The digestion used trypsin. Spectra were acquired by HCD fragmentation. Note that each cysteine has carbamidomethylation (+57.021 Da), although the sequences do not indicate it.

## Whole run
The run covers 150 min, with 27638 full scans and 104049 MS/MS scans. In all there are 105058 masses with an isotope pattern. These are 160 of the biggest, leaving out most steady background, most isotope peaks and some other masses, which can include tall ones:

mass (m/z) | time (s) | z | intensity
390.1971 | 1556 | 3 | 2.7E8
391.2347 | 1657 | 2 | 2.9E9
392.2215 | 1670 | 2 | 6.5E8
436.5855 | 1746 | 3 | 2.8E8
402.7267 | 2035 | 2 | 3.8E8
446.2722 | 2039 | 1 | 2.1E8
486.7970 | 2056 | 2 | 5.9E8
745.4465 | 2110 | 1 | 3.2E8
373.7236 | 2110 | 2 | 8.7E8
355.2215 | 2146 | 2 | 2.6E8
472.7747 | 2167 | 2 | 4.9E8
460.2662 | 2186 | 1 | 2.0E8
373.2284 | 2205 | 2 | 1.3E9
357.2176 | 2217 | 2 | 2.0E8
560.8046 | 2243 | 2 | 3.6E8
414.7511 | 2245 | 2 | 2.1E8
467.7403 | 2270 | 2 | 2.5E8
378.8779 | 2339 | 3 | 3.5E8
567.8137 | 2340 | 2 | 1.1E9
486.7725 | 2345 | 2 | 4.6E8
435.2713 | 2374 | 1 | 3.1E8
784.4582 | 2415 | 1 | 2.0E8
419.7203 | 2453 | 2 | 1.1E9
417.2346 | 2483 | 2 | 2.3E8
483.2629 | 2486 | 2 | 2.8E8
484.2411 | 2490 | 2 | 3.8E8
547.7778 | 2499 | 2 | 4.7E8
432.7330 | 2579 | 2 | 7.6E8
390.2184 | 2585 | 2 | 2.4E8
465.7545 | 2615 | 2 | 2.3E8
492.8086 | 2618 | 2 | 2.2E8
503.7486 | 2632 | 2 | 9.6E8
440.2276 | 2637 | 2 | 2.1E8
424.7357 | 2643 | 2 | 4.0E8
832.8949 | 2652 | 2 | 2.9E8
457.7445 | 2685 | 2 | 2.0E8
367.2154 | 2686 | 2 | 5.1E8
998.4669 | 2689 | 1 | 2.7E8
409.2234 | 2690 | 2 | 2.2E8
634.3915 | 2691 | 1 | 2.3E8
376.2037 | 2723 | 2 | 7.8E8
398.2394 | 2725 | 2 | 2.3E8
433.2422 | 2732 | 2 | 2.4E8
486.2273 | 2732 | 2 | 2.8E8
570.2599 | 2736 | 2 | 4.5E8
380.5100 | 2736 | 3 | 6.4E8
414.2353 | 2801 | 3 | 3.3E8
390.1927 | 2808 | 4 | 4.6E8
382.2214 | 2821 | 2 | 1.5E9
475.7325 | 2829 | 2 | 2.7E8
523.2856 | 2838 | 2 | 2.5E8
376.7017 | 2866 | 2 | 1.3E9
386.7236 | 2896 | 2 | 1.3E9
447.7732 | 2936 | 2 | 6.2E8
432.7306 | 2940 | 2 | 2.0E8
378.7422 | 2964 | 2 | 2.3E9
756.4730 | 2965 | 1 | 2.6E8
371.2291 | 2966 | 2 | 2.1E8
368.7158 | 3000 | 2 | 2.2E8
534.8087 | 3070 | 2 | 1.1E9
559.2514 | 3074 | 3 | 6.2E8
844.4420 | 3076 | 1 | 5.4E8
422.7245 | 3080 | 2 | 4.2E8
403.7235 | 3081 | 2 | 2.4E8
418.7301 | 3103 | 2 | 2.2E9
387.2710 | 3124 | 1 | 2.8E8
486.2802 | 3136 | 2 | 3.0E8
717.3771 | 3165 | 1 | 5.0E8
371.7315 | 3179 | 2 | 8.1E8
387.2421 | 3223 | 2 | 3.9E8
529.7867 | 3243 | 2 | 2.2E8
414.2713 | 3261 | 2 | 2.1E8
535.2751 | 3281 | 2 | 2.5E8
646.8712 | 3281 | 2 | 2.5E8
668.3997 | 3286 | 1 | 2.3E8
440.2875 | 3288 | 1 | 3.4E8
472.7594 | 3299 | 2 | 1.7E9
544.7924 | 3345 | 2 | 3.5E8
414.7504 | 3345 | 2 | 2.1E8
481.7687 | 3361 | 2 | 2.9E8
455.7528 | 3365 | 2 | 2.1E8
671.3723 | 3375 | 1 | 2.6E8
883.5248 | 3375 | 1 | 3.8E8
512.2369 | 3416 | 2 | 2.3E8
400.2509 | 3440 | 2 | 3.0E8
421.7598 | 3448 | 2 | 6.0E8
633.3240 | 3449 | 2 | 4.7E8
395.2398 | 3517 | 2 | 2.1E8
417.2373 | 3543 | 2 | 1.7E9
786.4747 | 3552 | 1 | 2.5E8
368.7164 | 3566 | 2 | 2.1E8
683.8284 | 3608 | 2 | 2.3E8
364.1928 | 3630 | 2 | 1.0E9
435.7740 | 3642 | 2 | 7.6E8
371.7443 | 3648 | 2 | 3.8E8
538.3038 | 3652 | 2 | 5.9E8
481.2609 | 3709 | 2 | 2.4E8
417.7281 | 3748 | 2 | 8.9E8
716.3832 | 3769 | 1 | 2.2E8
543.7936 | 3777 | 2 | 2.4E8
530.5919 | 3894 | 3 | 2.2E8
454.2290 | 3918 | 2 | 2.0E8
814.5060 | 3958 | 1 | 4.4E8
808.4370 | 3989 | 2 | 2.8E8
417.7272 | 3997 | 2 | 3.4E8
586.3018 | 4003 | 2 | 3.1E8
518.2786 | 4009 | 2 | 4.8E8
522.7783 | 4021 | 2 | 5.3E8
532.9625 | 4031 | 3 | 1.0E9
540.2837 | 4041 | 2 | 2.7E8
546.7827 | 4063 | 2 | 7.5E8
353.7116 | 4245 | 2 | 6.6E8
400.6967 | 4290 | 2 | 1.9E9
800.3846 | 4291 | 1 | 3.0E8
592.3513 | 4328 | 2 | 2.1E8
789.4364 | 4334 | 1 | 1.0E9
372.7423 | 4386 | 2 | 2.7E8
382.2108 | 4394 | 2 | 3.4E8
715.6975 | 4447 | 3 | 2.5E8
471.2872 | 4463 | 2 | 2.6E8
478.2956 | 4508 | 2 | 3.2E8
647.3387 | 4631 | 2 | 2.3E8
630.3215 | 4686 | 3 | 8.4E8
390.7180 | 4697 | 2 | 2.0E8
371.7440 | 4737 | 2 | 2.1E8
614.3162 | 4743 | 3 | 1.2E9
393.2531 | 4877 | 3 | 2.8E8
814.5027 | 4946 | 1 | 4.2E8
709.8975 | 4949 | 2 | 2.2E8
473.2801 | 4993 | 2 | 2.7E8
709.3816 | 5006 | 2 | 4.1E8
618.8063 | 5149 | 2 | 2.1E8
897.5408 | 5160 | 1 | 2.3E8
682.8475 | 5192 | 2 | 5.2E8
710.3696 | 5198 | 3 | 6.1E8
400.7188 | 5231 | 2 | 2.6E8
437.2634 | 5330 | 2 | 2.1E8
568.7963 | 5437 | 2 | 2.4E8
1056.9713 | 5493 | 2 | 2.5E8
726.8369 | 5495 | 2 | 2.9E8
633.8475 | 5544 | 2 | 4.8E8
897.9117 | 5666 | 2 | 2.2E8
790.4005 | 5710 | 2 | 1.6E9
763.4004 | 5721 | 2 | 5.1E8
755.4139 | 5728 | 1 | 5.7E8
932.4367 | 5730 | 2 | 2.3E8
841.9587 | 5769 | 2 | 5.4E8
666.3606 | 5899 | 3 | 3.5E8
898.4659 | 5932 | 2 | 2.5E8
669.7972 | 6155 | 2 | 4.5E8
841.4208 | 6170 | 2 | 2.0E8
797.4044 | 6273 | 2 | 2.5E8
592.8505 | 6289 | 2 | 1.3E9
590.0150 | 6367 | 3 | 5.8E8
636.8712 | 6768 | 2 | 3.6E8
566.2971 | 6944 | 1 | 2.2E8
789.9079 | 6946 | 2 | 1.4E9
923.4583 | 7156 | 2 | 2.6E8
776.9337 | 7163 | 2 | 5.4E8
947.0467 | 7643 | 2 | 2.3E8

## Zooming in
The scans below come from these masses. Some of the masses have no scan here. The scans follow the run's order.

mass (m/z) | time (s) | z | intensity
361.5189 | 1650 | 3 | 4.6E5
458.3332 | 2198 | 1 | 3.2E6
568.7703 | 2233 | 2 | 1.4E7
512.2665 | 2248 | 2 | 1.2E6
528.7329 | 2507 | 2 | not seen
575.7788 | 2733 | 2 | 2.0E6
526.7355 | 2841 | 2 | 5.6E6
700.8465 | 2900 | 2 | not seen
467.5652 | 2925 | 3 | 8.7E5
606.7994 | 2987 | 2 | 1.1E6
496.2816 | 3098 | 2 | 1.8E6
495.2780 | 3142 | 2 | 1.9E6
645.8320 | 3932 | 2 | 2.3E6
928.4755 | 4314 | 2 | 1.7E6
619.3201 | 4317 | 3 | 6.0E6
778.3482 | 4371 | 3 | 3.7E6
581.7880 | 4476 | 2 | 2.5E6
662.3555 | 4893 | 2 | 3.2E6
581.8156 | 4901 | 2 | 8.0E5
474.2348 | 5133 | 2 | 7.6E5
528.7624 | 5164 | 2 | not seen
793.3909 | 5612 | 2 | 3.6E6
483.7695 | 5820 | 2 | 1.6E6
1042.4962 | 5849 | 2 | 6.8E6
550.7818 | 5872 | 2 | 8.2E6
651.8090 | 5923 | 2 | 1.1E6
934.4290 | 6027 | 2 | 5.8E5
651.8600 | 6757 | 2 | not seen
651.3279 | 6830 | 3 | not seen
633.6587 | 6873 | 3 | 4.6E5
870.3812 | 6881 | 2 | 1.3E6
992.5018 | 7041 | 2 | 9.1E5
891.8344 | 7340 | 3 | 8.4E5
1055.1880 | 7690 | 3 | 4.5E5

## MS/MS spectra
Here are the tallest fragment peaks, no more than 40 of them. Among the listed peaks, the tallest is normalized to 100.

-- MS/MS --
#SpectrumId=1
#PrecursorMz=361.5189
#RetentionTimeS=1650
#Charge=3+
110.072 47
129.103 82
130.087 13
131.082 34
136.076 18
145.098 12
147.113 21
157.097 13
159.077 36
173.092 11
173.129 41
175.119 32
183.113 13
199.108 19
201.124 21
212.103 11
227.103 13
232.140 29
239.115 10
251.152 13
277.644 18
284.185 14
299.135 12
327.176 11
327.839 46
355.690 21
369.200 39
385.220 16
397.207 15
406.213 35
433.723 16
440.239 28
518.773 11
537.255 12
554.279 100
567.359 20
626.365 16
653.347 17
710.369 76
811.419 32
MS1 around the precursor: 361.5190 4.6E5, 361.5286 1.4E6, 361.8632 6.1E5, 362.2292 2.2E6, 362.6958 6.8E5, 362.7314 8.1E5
What each peak is: y1-H2O 129.103 | Imm-H 110.072 | y9+++ 327.839 | y7-H2O++ 369.200 | y1 147.113 | b2 199.108 | y6 626.365 | y8-H2O++ 433.723 | y3 385.220 | y1-NH3 130.087
Proposed peptide: TPEEGALHTK (90%)

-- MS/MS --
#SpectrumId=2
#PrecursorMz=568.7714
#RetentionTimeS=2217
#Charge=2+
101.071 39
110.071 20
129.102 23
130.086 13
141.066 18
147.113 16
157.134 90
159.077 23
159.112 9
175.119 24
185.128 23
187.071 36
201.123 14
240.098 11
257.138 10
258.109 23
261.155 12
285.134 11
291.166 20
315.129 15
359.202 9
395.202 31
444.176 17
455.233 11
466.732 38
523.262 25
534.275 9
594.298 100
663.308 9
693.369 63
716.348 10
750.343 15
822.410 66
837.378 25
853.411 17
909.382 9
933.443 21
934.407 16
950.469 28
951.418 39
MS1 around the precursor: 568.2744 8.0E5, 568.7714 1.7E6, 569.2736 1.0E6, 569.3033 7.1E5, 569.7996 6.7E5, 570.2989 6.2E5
What each peak is: y5 594.298 | y7 822.410 | y6 693.369 | Imm-Q 101.071 | y8-H2O++ 466.732 | b2 187.071 | y3 395.202 | y8 950.469 | y4 523.262 | y1 175.119 | a2 159.077 | internal-EQ 258.109 | y8-NH3 933.443 | b4 444.176 | b3 315.129 | internal-EQ-H2O 240.098
Proposed peptide: GEQEVAQGYR (99%)

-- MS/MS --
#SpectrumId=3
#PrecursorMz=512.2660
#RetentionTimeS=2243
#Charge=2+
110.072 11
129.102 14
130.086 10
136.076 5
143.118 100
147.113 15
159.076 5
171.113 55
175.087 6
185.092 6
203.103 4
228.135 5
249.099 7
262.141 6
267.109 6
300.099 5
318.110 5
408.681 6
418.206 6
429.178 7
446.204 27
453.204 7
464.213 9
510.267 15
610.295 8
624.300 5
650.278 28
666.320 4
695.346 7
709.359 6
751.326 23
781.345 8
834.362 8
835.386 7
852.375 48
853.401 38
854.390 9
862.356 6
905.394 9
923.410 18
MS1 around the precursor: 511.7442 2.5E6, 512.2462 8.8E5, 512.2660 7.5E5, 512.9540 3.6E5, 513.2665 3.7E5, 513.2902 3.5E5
What each peak is: a2 143.118 | b2 171.113 | y1 147.113 | y4 510.267 | y1-H2O 129.102 | Imm-H 110.072 | y1-NH3 130.086 | y6 695.346 | internal-HE-H2O 249.099 | internal-HE 267.109 | y8-H2O++ 418.206 | internal-GT 159.076 | b3 228.135
Proposed peptide: GLGTANPHEK (99%)

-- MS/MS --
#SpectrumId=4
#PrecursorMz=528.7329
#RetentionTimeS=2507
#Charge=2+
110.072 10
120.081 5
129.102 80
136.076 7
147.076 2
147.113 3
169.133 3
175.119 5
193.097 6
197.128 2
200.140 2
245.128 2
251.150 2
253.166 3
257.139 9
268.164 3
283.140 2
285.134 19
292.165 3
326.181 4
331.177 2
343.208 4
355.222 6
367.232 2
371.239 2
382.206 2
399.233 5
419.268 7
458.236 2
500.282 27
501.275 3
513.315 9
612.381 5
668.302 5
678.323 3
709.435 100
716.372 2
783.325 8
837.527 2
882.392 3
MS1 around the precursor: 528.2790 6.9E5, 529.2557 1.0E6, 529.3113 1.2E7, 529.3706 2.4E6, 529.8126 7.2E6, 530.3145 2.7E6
What each peak is: y6 783.325 | y1 175.119 | y5 668.302 | y7 882.392 | a2 147.076
Proposed peptide: SSVDSW(kyn)SER (35%)

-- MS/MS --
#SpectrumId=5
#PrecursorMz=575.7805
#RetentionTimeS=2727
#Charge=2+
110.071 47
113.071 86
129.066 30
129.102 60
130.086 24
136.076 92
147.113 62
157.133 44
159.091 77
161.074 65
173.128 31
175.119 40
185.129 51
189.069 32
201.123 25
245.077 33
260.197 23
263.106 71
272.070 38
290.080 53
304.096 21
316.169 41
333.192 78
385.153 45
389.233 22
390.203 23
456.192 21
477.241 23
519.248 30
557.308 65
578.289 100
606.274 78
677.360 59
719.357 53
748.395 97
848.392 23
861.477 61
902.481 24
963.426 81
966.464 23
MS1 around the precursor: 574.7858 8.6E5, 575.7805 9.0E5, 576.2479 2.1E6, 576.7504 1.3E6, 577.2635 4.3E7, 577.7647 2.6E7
What each peak is: y6 578.289 | y8 748.395 | y9 861.477 | y7 677.360 | b2 290.080 | b3-H2O 385.153 | y1 175.119 | b2-H2O 272.070 | y5 477.241 | b4-H2O 456.192
Proposed peptide: ECIAVTSASGR (99%)

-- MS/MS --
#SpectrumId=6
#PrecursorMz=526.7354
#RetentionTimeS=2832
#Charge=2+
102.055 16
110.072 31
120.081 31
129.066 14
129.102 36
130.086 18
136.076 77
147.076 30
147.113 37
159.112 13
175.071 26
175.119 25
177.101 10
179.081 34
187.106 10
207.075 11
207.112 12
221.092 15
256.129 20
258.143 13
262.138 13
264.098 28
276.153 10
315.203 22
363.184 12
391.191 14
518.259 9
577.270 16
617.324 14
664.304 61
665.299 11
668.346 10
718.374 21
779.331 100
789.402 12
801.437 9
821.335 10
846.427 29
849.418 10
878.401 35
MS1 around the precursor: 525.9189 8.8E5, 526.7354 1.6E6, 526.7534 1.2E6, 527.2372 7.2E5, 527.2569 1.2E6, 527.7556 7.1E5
What each peak is: y6 779.331 | y5 664.304 | y7 878.401 | a2 147.076 | b2 175.071 | y1 175.119 | b3-H2O 256.129 | y4 577.270 | Imm-E 102.055 | y3 391.191
Proposed peptide: SSVDSWSER (99%)

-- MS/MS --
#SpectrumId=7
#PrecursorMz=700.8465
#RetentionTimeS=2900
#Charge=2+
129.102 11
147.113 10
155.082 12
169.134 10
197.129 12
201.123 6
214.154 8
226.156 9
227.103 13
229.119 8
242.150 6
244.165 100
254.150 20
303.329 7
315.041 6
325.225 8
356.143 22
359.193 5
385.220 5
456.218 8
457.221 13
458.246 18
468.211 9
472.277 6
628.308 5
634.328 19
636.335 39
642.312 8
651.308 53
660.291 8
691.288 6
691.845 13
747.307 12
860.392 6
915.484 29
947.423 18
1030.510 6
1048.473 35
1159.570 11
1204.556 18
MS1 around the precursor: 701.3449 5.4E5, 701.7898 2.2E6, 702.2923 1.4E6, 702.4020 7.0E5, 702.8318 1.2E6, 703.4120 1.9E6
What each peak is: y12++ 651.308 | y9 1048.473 | b3 254.150 | y11 1204.556 | y8 947.423 | parent-H2O++ 691.845 | b2 197.129 | y6 747.307 | y1-H2O 129.102 | a2 169.134 | y1 147.113 | a3 226.156 | y12-H2O++ 642.312 | y7 860.392 | y3 385.220
Proposed peptide: VPGVTSISCDTHK (99%)

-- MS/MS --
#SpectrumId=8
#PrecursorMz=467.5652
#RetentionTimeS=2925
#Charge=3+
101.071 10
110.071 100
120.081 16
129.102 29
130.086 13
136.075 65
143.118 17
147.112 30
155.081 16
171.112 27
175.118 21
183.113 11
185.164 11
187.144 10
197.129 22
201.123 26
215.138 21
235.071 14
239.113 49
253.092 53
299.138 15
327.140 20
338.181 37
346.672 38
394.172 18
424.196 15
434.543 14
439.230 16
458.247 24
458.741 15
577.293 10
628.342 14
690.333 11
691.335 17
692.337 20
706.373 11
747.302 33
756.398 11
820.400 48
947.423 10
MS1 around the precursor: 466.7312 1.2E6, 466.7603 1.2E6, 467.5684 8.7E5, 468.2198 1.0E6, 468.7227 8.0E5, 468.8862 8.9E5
The same neutral mass as scan 7, at another charge and at about the same time. Shared peaks include scan 7's b2, y1, y6 and y8.
What each peak is: Imm-H 110.071 | y6 747.302 | y1 147.112 | y1-H2O 129.102 | b2 197.129 | y12+++ 434.543 | y1-NH3 130.086 | y8 947.423
Proposed peptide: VPGVTSISCDTHK (90%)

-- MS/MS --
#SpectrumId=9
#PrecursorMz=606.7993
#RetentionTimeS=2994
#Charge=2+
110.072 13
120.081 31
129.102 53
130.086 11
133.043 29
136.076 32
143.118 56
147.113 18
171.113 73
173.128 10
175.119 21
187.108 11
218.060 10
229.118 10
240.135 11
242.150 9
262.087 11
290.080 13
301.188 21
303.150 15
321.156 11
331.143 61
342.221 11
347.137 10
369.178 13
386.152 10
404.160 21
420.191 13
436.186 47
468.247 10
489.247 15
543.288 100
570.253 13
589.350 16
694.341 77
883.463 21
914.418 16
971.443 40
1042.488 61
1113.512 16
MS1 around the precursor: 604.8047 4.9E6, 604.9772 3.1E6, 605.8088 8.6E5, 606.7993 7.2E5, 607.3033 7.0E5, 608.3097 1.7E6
What each peak is: y6 694.341 | b2 171.113 | y10 1042.488 | a2 143.118 | y1-H2O 129.102 | y9 971.443 | Imm-Y 136.076 | y1 147.113 | y8 914.418 | y11 1113.512 | y1-NH3 130.086 | y4 468.247 | b3 242.150
Proposed peptide: VAAGGYPESYAK (99%)

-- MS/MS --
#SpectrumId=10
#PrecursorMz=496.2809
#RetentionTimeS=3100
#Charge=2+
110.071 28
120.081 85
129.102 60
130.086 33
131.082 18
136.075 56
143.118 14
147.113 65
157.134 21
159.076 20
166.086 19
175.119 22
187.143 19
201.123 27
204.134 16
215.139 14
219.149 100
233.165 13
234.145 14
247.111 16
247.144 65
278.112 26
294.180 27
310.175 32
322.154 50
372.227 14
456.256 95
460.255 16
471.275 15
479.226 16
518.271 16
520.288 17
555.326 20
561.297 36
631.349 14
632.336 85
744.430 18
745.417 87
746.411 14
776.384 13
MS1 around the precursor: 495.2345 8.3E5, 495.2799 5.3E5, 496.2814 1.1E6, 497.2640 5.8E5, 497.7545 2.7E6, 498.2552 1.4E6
What each peak is: a2 219.149 | y8 745.417 | Imm-F 120.081 | y7 632.336 | b2 247.144 | y1 147.113 | y1-H2O 129.102 | y6 561.297 | y1-NH3 130.086 | y2 204.134 | y5 460.255
Proposed peptide: VFIATANAGK (99%)

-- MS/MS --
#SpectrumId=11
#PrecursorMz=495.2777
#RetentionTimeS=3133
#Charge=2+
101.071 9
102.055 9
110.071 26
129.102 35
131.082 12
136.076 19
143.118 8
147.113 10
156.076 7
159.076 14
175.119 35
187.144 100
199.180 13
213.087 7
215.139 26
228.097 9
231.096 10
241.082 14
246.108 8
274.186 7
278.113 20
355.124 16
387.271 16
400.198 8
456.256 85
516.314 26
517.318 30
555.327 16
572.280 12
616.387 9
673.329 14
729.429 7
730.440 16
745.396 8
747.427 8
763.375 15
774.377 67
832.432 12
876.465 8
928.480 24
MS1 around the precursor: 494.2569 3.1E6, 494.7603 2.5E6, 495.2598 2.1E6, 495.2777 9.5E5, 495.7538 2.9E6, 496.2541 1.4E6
What each peak is: y1-H2O 129.102 | y7 763.375 | a2 199.180 | y1 147.113 | Imm-Q 101.071 | y8 876.465
Proposed peptide: ILAQCLSGK (90%)

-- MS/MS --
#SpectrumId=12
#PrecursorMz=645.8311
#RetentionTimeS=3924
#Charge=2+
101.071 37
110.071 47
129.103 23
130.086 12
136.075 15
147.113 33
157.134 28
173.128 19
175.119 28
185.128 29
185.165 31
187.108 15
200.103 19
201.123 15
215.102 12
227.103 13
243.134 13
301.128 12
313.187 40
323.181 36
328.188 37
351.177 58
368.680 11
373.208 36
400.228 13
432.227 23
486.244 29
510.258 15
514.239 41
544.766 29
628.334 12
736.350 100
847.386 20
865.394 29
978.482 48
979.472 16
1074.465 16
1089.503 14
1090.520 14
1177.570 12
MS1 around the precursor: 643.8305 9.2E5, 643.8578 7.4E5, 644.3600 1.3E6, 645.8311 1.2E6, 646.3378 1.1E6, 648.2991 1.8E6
What each peak is: y6 736.350 | y8 978.482 | b3 313.187 | Imm-Q 101.071 | y1 147.113 | y7 865.394 | b2 185.128 | y9-H2O++ 544.766 | a2 157.134 | y1-H2O 129.103 | y7-H2O 847.386 | internal-AQ 200.103 | y4 510.258 | Imm-Y 136.075 | y9-NH3 1089.503 | internal-LE 243.134 | internal-EP 227.103 | y10 1177.570 | y1-NH3 130.086 | y6++ 368.680
Proposed peptide: IAQLEPEAYEK (99%)

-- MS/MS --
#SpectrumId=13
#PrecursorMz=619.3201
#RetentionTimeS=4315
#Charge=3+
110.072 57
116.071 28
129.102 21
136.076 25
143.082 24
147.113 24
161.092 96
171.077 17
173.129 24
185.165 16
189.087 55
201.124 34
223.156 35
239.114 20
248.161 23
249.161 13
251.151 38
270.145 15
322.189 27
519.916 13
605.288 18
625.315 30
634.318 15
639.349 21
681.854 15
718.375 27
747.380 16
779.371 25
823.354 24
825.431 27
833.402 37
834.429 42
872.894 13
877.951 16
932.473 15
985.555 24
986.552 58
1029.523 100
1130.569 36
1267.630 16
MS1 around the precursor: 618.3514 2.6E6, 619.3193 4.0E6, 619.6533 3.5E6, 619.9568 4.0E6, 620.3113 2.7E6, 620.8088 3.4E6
What each peak is: y9 1029.523 | a2 161.092 | Imm-H 110.072 | b2 189.087 | y15++ 834.429 | internal-LH 251.151 | y7 833.402 | y10 1130.569 | internal-LH-CO 223.156 | internal-SL 201.124 | y11-H2O++ 625.315 | y2-NH3++ 116.071 | y6 718.375 | y15-H2O++ 825.431 | y1 147.113 | internal-SL-CO 173.129 | y2 248.161 | y1-H2O 129.102 | internal-HT 239.114 | y5 605.288 | b2-H2O 171.077 | y11 1267.630 | y16++ 877.951 | y12-H2O++ 681.854 | y8 932.473 | y11++ 634.318
Proposed peptide: TSSSLLHTPVDLNNETK (99%)

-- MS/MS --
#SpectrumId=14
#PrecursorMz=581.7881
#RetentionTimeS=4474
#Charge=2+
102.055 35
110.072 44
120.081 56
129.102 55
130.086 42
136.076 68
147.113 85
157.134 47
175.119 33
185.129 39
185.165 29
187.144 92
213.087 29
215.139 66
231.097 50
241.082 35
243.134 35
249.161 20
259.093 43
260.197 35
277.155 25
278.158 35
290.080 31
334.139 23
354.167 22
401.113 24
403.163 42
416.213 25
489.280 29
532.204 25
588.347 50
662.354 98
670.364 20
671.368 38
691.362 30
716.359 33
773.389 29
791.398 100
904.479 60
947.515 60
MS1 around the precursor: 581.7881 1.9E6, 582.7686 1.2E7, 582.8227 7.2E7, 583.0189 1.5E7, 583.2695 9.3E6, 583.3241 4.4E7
What each peak is: y6 791.398 | y5 662.354 | y1 147.113 | y7 904.479 | y1-H2O 129.102 | a2 231.097 | b2 259.093 | internal-LEC 403.163 | y1-NH3 130.086 | y2 260.197 | b2-H2O 241.082 | a1 102.055 | y6-H2O 773.389 | internal-ELEC 532.204 | b3-H2O 354.167
Proposed peptide: EELECELIK (99%)

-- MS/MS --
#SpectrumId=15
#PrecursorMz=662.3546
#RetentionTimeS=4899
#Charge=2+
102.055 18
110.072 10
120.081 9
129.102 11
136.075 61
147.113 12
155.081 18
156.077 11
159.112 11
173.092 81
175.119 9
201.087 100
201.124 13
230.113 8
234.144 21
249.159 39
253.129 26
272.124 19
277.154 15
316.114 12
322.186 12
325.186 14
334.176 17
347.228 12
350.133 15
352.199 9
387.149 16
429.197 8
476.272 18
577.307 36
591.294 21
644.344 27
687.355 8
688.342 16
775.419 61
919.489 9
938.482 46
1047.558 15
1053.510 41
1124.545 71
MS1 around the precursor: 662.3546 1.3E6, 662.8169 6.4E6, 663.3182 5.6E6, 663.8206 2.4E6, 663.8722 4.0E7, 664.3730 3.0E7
What each peak is: Imm-Y 136.075 | a2 249.159 | y5 577.307 | y2 253.129 | b3 334.176 | y6-NH3 688.342 | b2 277.154 | y10 1047.558 | internal-PLN 325.186 | y1 156.077 | Imm-H 110.072 | y8 919.489 | internal-GAT 230.113
Proposed peptide: LYGATIQPLNPH (99%)

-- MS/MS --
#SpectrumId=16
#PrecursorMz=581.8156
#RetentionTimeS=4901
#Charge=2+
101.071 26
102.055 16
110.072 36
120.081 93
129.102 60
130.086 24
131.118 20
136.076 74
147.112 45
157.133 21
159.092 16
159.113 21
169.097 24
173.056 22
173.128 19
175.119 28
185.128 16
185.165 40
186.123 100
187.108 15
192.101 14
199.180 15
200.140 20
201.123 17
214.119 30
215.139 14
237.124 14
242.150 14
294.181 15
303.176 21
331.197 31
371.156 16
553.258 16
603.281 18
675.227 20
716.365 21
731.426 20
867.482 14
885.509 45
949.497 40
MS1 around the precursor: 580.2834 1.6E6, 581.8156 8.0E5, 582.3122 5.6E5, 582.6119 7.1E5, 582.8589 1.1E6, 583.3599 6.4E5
What each peak is: a2 186.123 | y1-H2O 129.102 | y1 147.112 | y9-CH4SO 885.509 | y9 949.497 | b2 214.119 | y1-NH3 130.086 | y7 731.426
Proposed peptide: NVAM(ox)DVASIVK (90%)

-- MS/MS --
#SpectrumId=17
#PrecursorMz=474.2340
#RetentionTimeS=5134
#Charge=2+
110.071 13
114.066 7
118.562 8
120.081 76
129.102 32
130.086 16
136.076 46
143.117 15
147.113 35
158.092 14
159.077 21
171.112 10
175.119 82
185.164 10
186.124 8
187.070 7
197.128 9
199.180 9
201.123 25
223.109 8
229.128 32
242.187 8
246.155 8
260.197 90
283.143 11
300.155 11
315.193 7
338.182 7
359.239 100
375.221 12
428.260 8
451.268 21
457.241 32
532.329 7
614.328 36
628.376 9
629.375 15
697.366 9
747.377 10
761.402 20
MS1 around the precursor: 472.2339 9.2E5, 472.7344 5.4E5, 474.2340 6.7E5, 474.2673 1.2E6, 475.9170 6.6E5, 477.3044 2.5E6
What each peak is: y1 175.119 | Imm-F 120.081 | Imm-Y 136.076 | y4 614.328 | a2 159.077 | y3 451.268 | y5 761.402 | y1-NH3 158.092 | b2 187.070 | y2 338.182
Proposed peptide: DAFYLYR (98%)

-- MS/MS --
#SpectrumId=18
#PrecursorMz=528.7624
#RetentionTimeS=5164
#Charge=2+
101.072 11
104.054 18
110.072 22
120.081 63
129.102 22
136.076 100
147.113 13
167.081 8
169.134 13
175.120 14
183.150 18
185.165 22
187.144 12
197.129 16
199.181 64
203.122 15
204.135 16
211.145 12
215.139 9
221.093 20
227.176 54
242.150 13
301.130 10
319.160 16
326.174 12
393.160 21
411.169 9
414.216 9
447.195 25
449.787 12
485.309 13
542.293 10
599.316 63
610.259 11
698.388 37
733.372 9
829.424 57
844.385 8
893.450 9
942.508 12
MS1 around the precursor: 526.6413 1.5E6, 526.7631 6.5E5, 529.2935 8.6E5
What each peak is: Imm-Y 136.076 | Imm-F 120.081 | y4 447.195 | Imm-H 110.072 | b2 221.093 | y5 610.259 | y8 893.450 | internal-IYH 414.216
Proposed peptide: YGLIYHSGF (75%)

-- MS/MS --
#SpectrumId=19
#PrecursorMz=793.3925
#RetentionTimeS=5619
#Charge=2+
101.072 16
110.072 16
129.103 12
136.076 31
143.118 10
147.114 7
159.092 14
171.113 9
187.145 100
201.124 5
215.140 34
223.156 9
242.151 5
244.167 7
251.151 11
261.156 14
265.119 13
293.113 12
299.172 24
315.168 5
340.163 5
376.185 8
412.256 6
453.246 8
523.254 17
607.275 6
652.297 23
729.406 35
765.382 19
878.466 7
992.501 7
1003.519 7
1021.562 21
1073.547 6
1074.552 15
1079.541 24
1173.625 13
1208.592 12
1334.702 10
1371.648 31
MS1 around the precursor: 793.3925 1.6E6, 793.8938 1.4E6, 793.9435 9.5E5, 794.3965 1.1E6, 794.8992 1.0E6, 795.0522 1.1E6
What each peak is: a2 187.145 | b2 215.140 | y11 1371.648 | Imm-Y 136.076 | y9 1079.541 | y5 652.297 | y6 765.382 | y4 523.254 | y2 261.156 | internal-YE-CO 265.119 | internal-YE 293.113 | y10 1208.592 | y1-H2O 129.103 | y3 376.185 | y8 992.501 | y1 147.114 | y7 878.466 | internal-SNL 315.168
Proposed peptide: TIYESNLIEFDNK (99%)

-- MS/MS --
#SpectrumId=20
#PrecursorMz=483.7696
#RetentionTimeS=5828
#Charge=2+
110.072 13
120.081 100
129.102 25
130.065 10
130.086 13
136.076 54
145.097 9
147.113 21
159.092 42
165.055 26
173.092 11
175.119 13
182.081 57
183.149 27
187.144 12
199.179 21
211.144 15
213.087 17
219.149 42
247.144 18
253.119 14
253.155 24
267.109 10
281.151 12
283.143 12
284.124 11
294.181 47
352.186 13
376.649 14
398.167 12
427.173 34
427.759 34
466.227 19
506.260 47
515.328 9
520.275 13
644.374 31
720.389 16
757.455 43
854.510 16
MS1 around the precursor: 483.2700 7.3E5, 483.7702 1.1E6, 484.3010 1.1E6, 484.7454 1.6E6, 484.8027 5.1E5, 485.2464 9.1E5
What each peak is: Imm-F 120.081 | y4 506.260 | y2 294.181 | a2 219.149 | y1-H2O 129.102 | y1 147.113 | b2 247.144 | y6 720.389 | y6-NH3++ 352.186 | y1-NH3 130.086
Proposed peptide: VFTIPDFK (95%)

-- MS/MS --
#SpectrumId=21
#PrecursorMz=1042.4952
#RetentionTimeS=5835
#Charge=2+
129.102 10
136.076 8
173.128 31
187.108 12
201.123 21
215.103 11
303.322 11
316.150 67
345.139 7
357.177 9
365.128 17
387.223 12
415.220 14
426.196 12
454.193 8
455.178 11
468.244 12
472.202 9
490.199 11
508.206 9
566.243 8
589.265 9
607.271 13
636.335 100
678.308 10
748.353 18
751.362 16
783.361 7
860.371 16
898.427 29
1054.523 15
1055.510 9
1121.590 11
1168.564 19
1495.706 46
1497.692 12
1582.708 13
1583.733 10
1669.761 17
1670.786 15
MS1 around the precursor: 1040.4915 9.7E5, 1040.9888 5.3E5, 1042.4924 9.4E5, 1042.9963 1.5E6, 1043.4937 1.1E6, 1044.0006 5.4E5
What each peak is: y6 636.335 | b3 316.150 | y14 1495.706 | a2 173.128 | y8 898.427 | b2 201.123 | y11 1168.564 | y14++ 748.353 | y16 1669.761 | y7 751.362 | y10 1054.523 | b4 415.220 | a4 387.223 | internal-VS 187.108 | y4 468.244 | internal-VD 215.103 | y1-H2O 129.102 | Imm-Y 136.076 | internal-TEN 345.139 | y15-NH3++ 783.361
Proposed peptide: TVDVSSPTENGVFDPASYAK (99%)

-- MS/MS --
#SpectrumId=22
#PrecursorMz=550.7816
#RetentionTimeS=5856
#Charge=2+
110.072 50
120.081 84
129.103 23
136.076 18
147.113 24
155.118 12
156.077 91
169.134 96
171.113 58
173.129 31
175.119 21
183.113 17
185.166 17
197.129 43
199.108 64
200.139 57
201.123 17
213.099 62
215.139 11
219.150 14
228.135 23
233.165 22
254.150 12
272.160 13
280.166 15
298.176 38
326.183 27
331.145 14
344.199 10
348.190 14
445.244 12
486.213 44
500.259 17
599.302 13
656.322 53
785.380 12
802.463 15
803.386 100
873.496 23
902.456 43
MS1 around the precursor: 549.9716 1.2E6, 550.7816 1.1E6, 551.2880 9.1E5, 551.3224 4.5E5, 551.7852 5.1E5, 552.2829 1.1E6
What each peak is: y7 803.386 | internal-PV-CO 169.134 | y1 156.077 | Imm-F 120.081 | b2 199.108 | y2 213.099 | a2 171.113 | y6 656.322 | Imm-H 110.072 | y4 486.213 | internal-PV 197.129 | y8 902.456 | b3 298.176 | y3 326.183 | y9++ 500.259 | b3-H2O 280.166 | internal-GIC 331.145 | y5 599.302 | b4 445.244 | internal-PVF 344.199
Proposed peptide: TPVFGICLGH (99%)

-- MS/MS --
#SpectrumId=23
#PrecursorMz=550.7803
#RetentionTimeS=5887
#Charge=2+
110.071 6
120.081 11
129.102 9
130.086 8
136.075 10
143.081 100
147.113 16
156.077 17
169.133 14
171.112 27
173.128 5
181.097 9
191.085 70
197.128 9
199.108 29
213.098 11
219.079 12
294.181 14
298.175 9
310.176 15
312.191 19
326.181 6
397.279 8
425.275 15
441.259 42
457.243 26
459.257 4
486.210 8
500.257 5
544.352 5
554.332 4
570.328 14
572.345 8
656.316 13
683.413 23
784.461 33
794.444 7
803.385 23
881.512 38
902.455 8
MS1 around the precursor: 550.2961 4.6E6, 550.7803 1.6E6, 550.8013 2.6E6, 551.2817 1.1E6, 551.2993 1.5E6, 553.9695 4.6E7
The same precursor as scan 22. The peaks in common include that scan's y1, y2, y3, y4, y6, y7, y8 and y9++.
What each peak is: b2 199.108 | a2 171.112 | y7 803.385 | y1 156.077 | y6 656.316 | y2 213.098 | Imm-F 120.081 | b3 298.175 | b2-H2O 181.097 | y4 486.210 | y8 902.455 | Imm-H 110.071 | y3 326.181 | y9++ 500.257
Proposed peptide: TPVFGICLGH (99%)

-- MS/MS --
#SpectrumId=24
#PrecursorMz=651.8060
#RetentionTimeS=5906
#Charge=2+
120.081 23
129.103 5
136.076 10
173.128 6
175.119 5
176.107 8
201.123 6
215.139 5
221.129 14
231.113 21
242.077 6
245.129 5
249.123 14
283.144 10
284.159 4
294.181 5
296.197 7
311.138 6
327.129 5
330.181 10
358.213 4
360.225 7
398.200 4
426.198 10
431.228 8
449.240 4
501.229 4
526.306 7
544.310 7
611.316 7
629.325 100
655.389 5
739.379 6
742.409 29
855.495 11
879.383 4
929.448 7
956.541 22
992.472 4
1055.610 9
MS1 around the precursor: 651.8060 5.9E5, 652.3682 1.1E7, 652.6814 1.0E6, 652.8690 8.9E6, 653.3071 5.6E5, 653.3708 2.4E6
What each peak is: Imm-F 120.081 | Imm-Y 136.076 | a2 283.144 | b2 311.138 | y2 294.181 | y1-H2O 129.103 | y8 992.472 | y7 879.383
Proposed peptide: FYLYYGSDFK (90%)

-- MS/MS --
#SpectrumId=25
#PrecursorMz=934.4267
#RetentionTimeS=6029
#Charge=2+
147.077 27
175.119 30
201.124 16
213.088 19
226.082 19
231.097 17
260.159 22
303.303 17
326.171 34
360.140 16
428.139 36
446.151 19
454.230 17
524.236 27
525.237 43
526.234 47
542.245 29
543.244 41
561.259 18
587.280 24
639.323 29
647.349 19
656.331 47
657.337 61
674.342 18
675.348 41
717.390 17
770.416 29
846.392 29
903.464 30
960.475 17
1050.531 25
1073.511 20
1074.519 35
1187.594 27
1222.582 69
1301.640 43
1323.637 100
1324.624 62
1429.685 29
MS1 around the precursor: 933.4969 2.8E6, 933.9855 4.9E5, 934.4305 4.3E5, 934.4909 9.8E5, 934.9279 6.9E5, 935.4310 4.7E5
What each peak is: y11 1323.637 | y10 1222.582 | b4-H2O 428.139 | y7 903.464 | y1 175.119 | y8 1050.531 | b2-H2O 226.082 | b4 446.151 | y6 717.390
Proposed peptide: ENSDVTGDFWEQTAIR (90%)

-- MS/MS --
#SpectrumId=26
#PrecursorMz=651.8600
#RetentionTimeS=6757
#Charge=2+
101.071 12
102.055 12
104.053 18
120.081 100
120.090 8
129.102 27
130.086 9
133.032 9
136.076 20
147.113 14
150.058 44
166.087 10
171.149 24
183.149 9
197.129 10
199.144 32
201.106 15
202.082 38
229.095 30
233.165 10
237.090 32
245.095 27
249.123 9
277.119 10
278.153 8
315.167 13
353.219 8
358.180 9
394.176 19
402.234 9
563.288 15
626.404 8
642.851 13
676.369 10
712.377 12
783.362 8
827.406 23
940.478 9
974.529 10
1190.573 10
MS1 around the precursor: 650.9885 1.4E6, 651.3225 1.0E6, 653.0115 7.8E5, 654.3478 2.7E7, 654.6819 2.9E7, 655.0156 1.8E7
What each peak is: y1-H2O 129.102 | Imm-M 104.053 | y5 563.288 | y1 147.113 | parent-H2O++ 642.851 | a1 101.071 | Imm-E 102.055 | y6 676.369 | y9 974.529 | y1-NH3 130.086 | y2 278.153
Proposed peptide: QSIGQLIGEVMK (90%)

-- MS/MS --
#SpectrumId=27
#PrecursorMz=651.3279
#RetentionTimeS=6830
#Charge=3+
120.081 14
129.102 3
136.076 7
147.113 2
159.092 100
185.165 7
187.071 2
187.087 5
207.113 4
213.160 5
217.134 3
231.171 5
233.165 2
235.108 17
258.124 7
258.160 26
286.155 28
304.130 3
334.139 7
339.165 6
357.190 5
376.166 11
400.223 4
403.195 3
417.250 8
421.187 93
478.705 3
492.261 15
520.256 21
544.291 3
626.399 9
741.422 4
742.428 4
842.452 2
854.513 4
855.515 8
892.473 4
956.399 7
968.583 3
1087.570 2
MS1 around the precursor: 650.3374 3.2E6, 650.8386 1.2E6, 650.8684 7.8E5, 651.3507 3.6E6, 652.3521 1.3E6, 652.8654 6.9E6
What each peak is: Imm-F 120.081 | Imm-Y 136.076 | y8 956.399 | a2 185.165 | b2 213.160 | y1-H2O 129.102 | y8++ 478.705 | y1 147.113
Proposed peptide: VIVAGTLDINPDDDYGFK (60%)

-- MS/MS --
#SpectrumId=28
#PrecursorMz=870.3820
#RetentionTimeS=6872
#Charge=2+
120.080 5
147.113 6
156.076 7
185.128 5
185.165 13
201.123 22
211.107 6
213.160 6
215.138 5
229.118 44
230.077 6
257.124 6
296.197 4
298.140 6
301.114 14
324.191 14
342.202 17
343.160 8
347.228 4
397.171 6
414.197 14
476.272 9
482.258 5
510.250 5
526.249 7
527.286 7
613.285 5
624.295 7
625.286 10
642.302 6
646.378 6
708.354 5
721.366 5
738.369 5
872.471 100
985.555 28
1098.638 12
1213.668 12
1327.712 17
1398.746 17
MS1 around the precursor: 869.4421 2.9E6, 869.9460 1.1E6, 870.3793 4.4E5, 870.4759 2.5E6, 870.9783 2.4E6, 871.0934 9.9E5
What each peak is: y1 156.076 | y2 257.124 | Imm-F 120.080 | y6 721.366
Proposed peptide: MADQCDGLQGFLFTH (60%)

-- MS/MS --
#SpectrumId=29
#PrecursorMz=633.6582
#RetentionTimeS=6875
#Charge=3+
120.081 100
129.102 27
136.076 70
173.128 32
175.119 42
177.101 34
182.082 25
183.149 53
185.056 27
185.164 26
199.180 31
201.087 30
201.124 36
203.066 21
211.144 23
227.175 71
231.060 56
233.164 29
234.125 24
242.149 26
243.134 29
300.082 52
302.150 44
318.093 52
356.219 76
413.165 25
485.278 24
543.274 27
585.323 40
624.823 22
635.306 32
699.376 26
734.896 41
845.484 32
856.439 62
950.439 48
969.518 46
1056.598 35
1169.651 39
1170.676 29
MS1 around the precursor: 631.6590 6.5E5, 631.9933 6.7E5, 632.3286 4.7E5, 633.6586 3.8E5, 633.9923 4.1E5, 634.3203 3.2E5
What each peak is: Imm-F 120.081 | internal-LI 227.175 | y7 856.439 | b2 231.060 | b3 318.093 | b3-H2O 300.082 | y8 969.518 | y1 175.119 | y13++ 734.896 | y10++ 585.323 | y10 1169.651 | internal-SL 201.124 | internal-SL-CO 173.128 | internal-LI-CO 199.180 | internal-AE 201.087 | y12++ 699.376 | b4-H2O 413.165 | y4 485.278 | a2 203.066
Proposed peptide: DDSLAEVSLISHFNPVR (99%)

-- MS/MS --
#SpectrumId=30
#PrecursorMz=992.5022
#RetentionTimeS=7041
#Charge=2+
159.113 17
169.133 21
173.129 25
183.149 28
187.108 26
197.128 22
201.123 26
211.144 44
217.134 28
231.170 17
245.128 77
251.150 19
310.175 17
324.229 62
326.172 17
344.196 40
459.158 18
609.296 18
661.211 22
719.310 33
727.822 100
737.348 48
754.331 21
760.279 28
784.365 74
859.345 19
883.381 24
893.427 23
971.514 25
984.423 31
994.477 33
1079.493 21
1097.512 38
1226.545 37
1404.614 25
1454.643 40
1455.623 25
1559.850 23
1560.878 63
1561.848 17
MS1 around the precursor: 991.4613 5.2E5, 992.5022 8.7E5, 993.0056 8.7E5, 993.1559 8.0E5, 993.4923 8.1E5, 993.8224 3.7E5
What each peak is: b13++ 727.822 | b14++ 784.365 | b13 1454.643 | b10 1097.512 | b11 1226.545 | b13-NH3++ 719.310 | b9 984.423 | b8 883.381 | b7 754.331 | b10-H2O 1079.493 | b2 251.150 | y2 231.170
Proposed peptide: HLSETADETLENNIVSVL (99%)

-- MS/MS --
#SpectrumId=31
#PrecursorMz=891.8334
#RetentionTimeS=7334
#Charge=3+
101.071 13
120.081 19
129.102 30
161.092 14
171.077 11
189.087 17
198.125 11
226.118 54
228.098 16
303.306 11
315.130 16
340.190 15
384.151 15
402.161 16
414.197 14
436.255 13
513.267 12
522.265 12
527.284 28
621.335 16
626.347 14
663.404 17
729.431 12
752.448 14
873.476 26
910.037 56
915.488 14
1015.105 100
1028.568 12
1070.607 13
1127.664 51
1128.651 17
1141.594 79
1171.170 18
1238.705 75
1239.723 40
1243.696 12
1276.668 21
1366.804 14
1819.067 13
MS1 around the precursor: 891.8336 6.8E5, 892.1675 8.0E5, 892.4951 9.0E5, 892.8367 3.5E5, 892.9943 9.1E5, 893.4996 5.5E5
What each peak is: y18++ 1015.105 | y11 1238.705 | y16++ 910.037 | internal-PQ 226.118 | y20++ 1127.664 | y1-H2O 129.102 | y21++ 1171.170 | b2 189.087 | internal-PLPELI 663.404 | b4-H2O 315.130 | b3-H2O 228.098 | b5-H2O 402.161 | y12 1366.804 | a2 161.092 | y8 915.488 | internal-PQPL 436.255 | y16 1819.067 | Imm-Q 101.071 | y6 729.431 | y9 1028.568 | b2-H2O 171.077 | internal-PQ-CO 198.125
Proposed peptide: STGSSPQPLPELIKPLLADQLNNLK (90%)

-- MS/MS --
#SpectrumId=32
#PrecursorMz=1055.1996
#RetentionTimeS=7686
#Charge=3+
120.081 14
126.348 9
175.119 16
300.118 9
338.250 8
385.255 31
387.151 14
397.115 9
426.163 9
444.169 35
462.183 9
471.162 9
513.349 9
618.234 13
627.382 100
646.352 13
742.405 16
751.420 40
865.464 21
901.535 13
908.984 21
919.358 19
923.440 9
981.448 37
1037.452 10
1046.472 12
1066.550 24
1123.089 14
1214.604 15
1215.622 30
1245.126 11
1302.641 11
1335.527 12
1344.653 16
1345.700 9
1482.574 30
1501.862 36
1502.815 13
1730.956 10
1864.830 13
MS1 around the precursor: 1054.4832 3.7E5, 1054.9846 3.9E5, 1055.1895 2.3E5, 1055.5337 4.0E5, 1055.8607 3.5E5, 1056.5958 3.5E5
What each peak is: y13++ 751.420 | b5-H2O 444.169 | y3 385.255 | y19++ 1066.550 | y15++ 865.464 | y16++ 908.984 | b9 919.358 | y1 175.119 | y13-H2O++ 742.405 | b4-H2O 387.151 | Imm-F 120.081 | y20++ 1123.089 | y11++ 646.352 | y8 901.535 | b3-H2O 300.118 | b5 462.183 | y4 513.349
Proposed peptide: (ac)-TSSSGVDNEISLDSPMPIFNESSTLKPIR (90%)

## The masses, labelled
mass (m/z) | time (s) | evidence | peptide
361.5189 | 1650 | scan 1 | TPEEGALHTK
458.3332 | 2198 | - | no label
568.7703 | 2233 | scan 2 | GEQEVAQGYR
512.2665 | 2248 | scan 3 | GLGTANPHEK
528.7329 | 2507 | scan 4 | SSVDSW(kyn)SER (only a guess)
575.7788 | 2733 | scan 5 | ECIAVTSASGR
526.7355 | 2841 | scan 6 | SSVDSWSER
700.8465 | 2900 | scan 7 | VPGVTSISCDTHK
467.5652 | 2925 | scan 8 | VPGVTSISCDTHK
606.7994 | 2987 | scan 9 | VAAGGYPESYAK
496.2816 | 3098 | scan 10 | VFIATANAGK
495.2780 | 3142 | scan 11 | ILAQCLSGK
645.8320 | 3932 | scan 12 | IAQLEPEAYEK
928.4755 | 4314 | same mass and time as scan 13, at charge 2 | TSSSLLHTPVDLNNETK
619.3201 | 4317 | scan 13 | TSSSLLHTPVDLNNETK
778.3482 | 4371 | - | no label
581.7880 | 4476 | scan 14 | EELECELIK
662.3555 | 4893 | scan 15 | LYGATIQPLNPH
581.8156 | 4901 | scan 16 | NVAM(ox)DVASIVK
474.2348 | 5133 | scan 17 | DAFYLYR
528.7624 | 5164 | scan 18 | YGLIYHSGF (uncertain)
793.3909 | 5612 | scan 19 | TIYESNLIEFDNK
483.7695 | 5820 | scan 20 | VFTIPDFK
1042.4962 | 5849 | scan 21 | TVDVSSPTENGVFDPASYAK
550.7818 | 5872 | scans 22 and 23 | TPVFGICLGH
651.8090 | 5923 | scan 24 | FYLYYGSDFK
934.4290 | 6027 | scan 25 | ENSDVTGDFWEQTAIR
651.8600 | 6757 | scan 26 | QSIGQLIGEVMK
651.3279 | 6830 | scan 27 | VIVAGTLDINPDDDYGFK (uncertain)
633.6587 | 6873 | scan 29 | DDSLAEVSLISHFNPVR
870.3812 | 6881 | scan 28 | MADQCDGLQGFLFTH (uncertain)
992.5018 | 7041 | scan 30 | HLSETADETLENNIVSVL
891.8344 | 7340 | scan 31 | STGSSPQPLPELIKPLLADQLNNLK
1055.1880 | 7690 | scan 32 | (ac)-TSSSGVDNEISLDSPMPIFNESSTLKPIR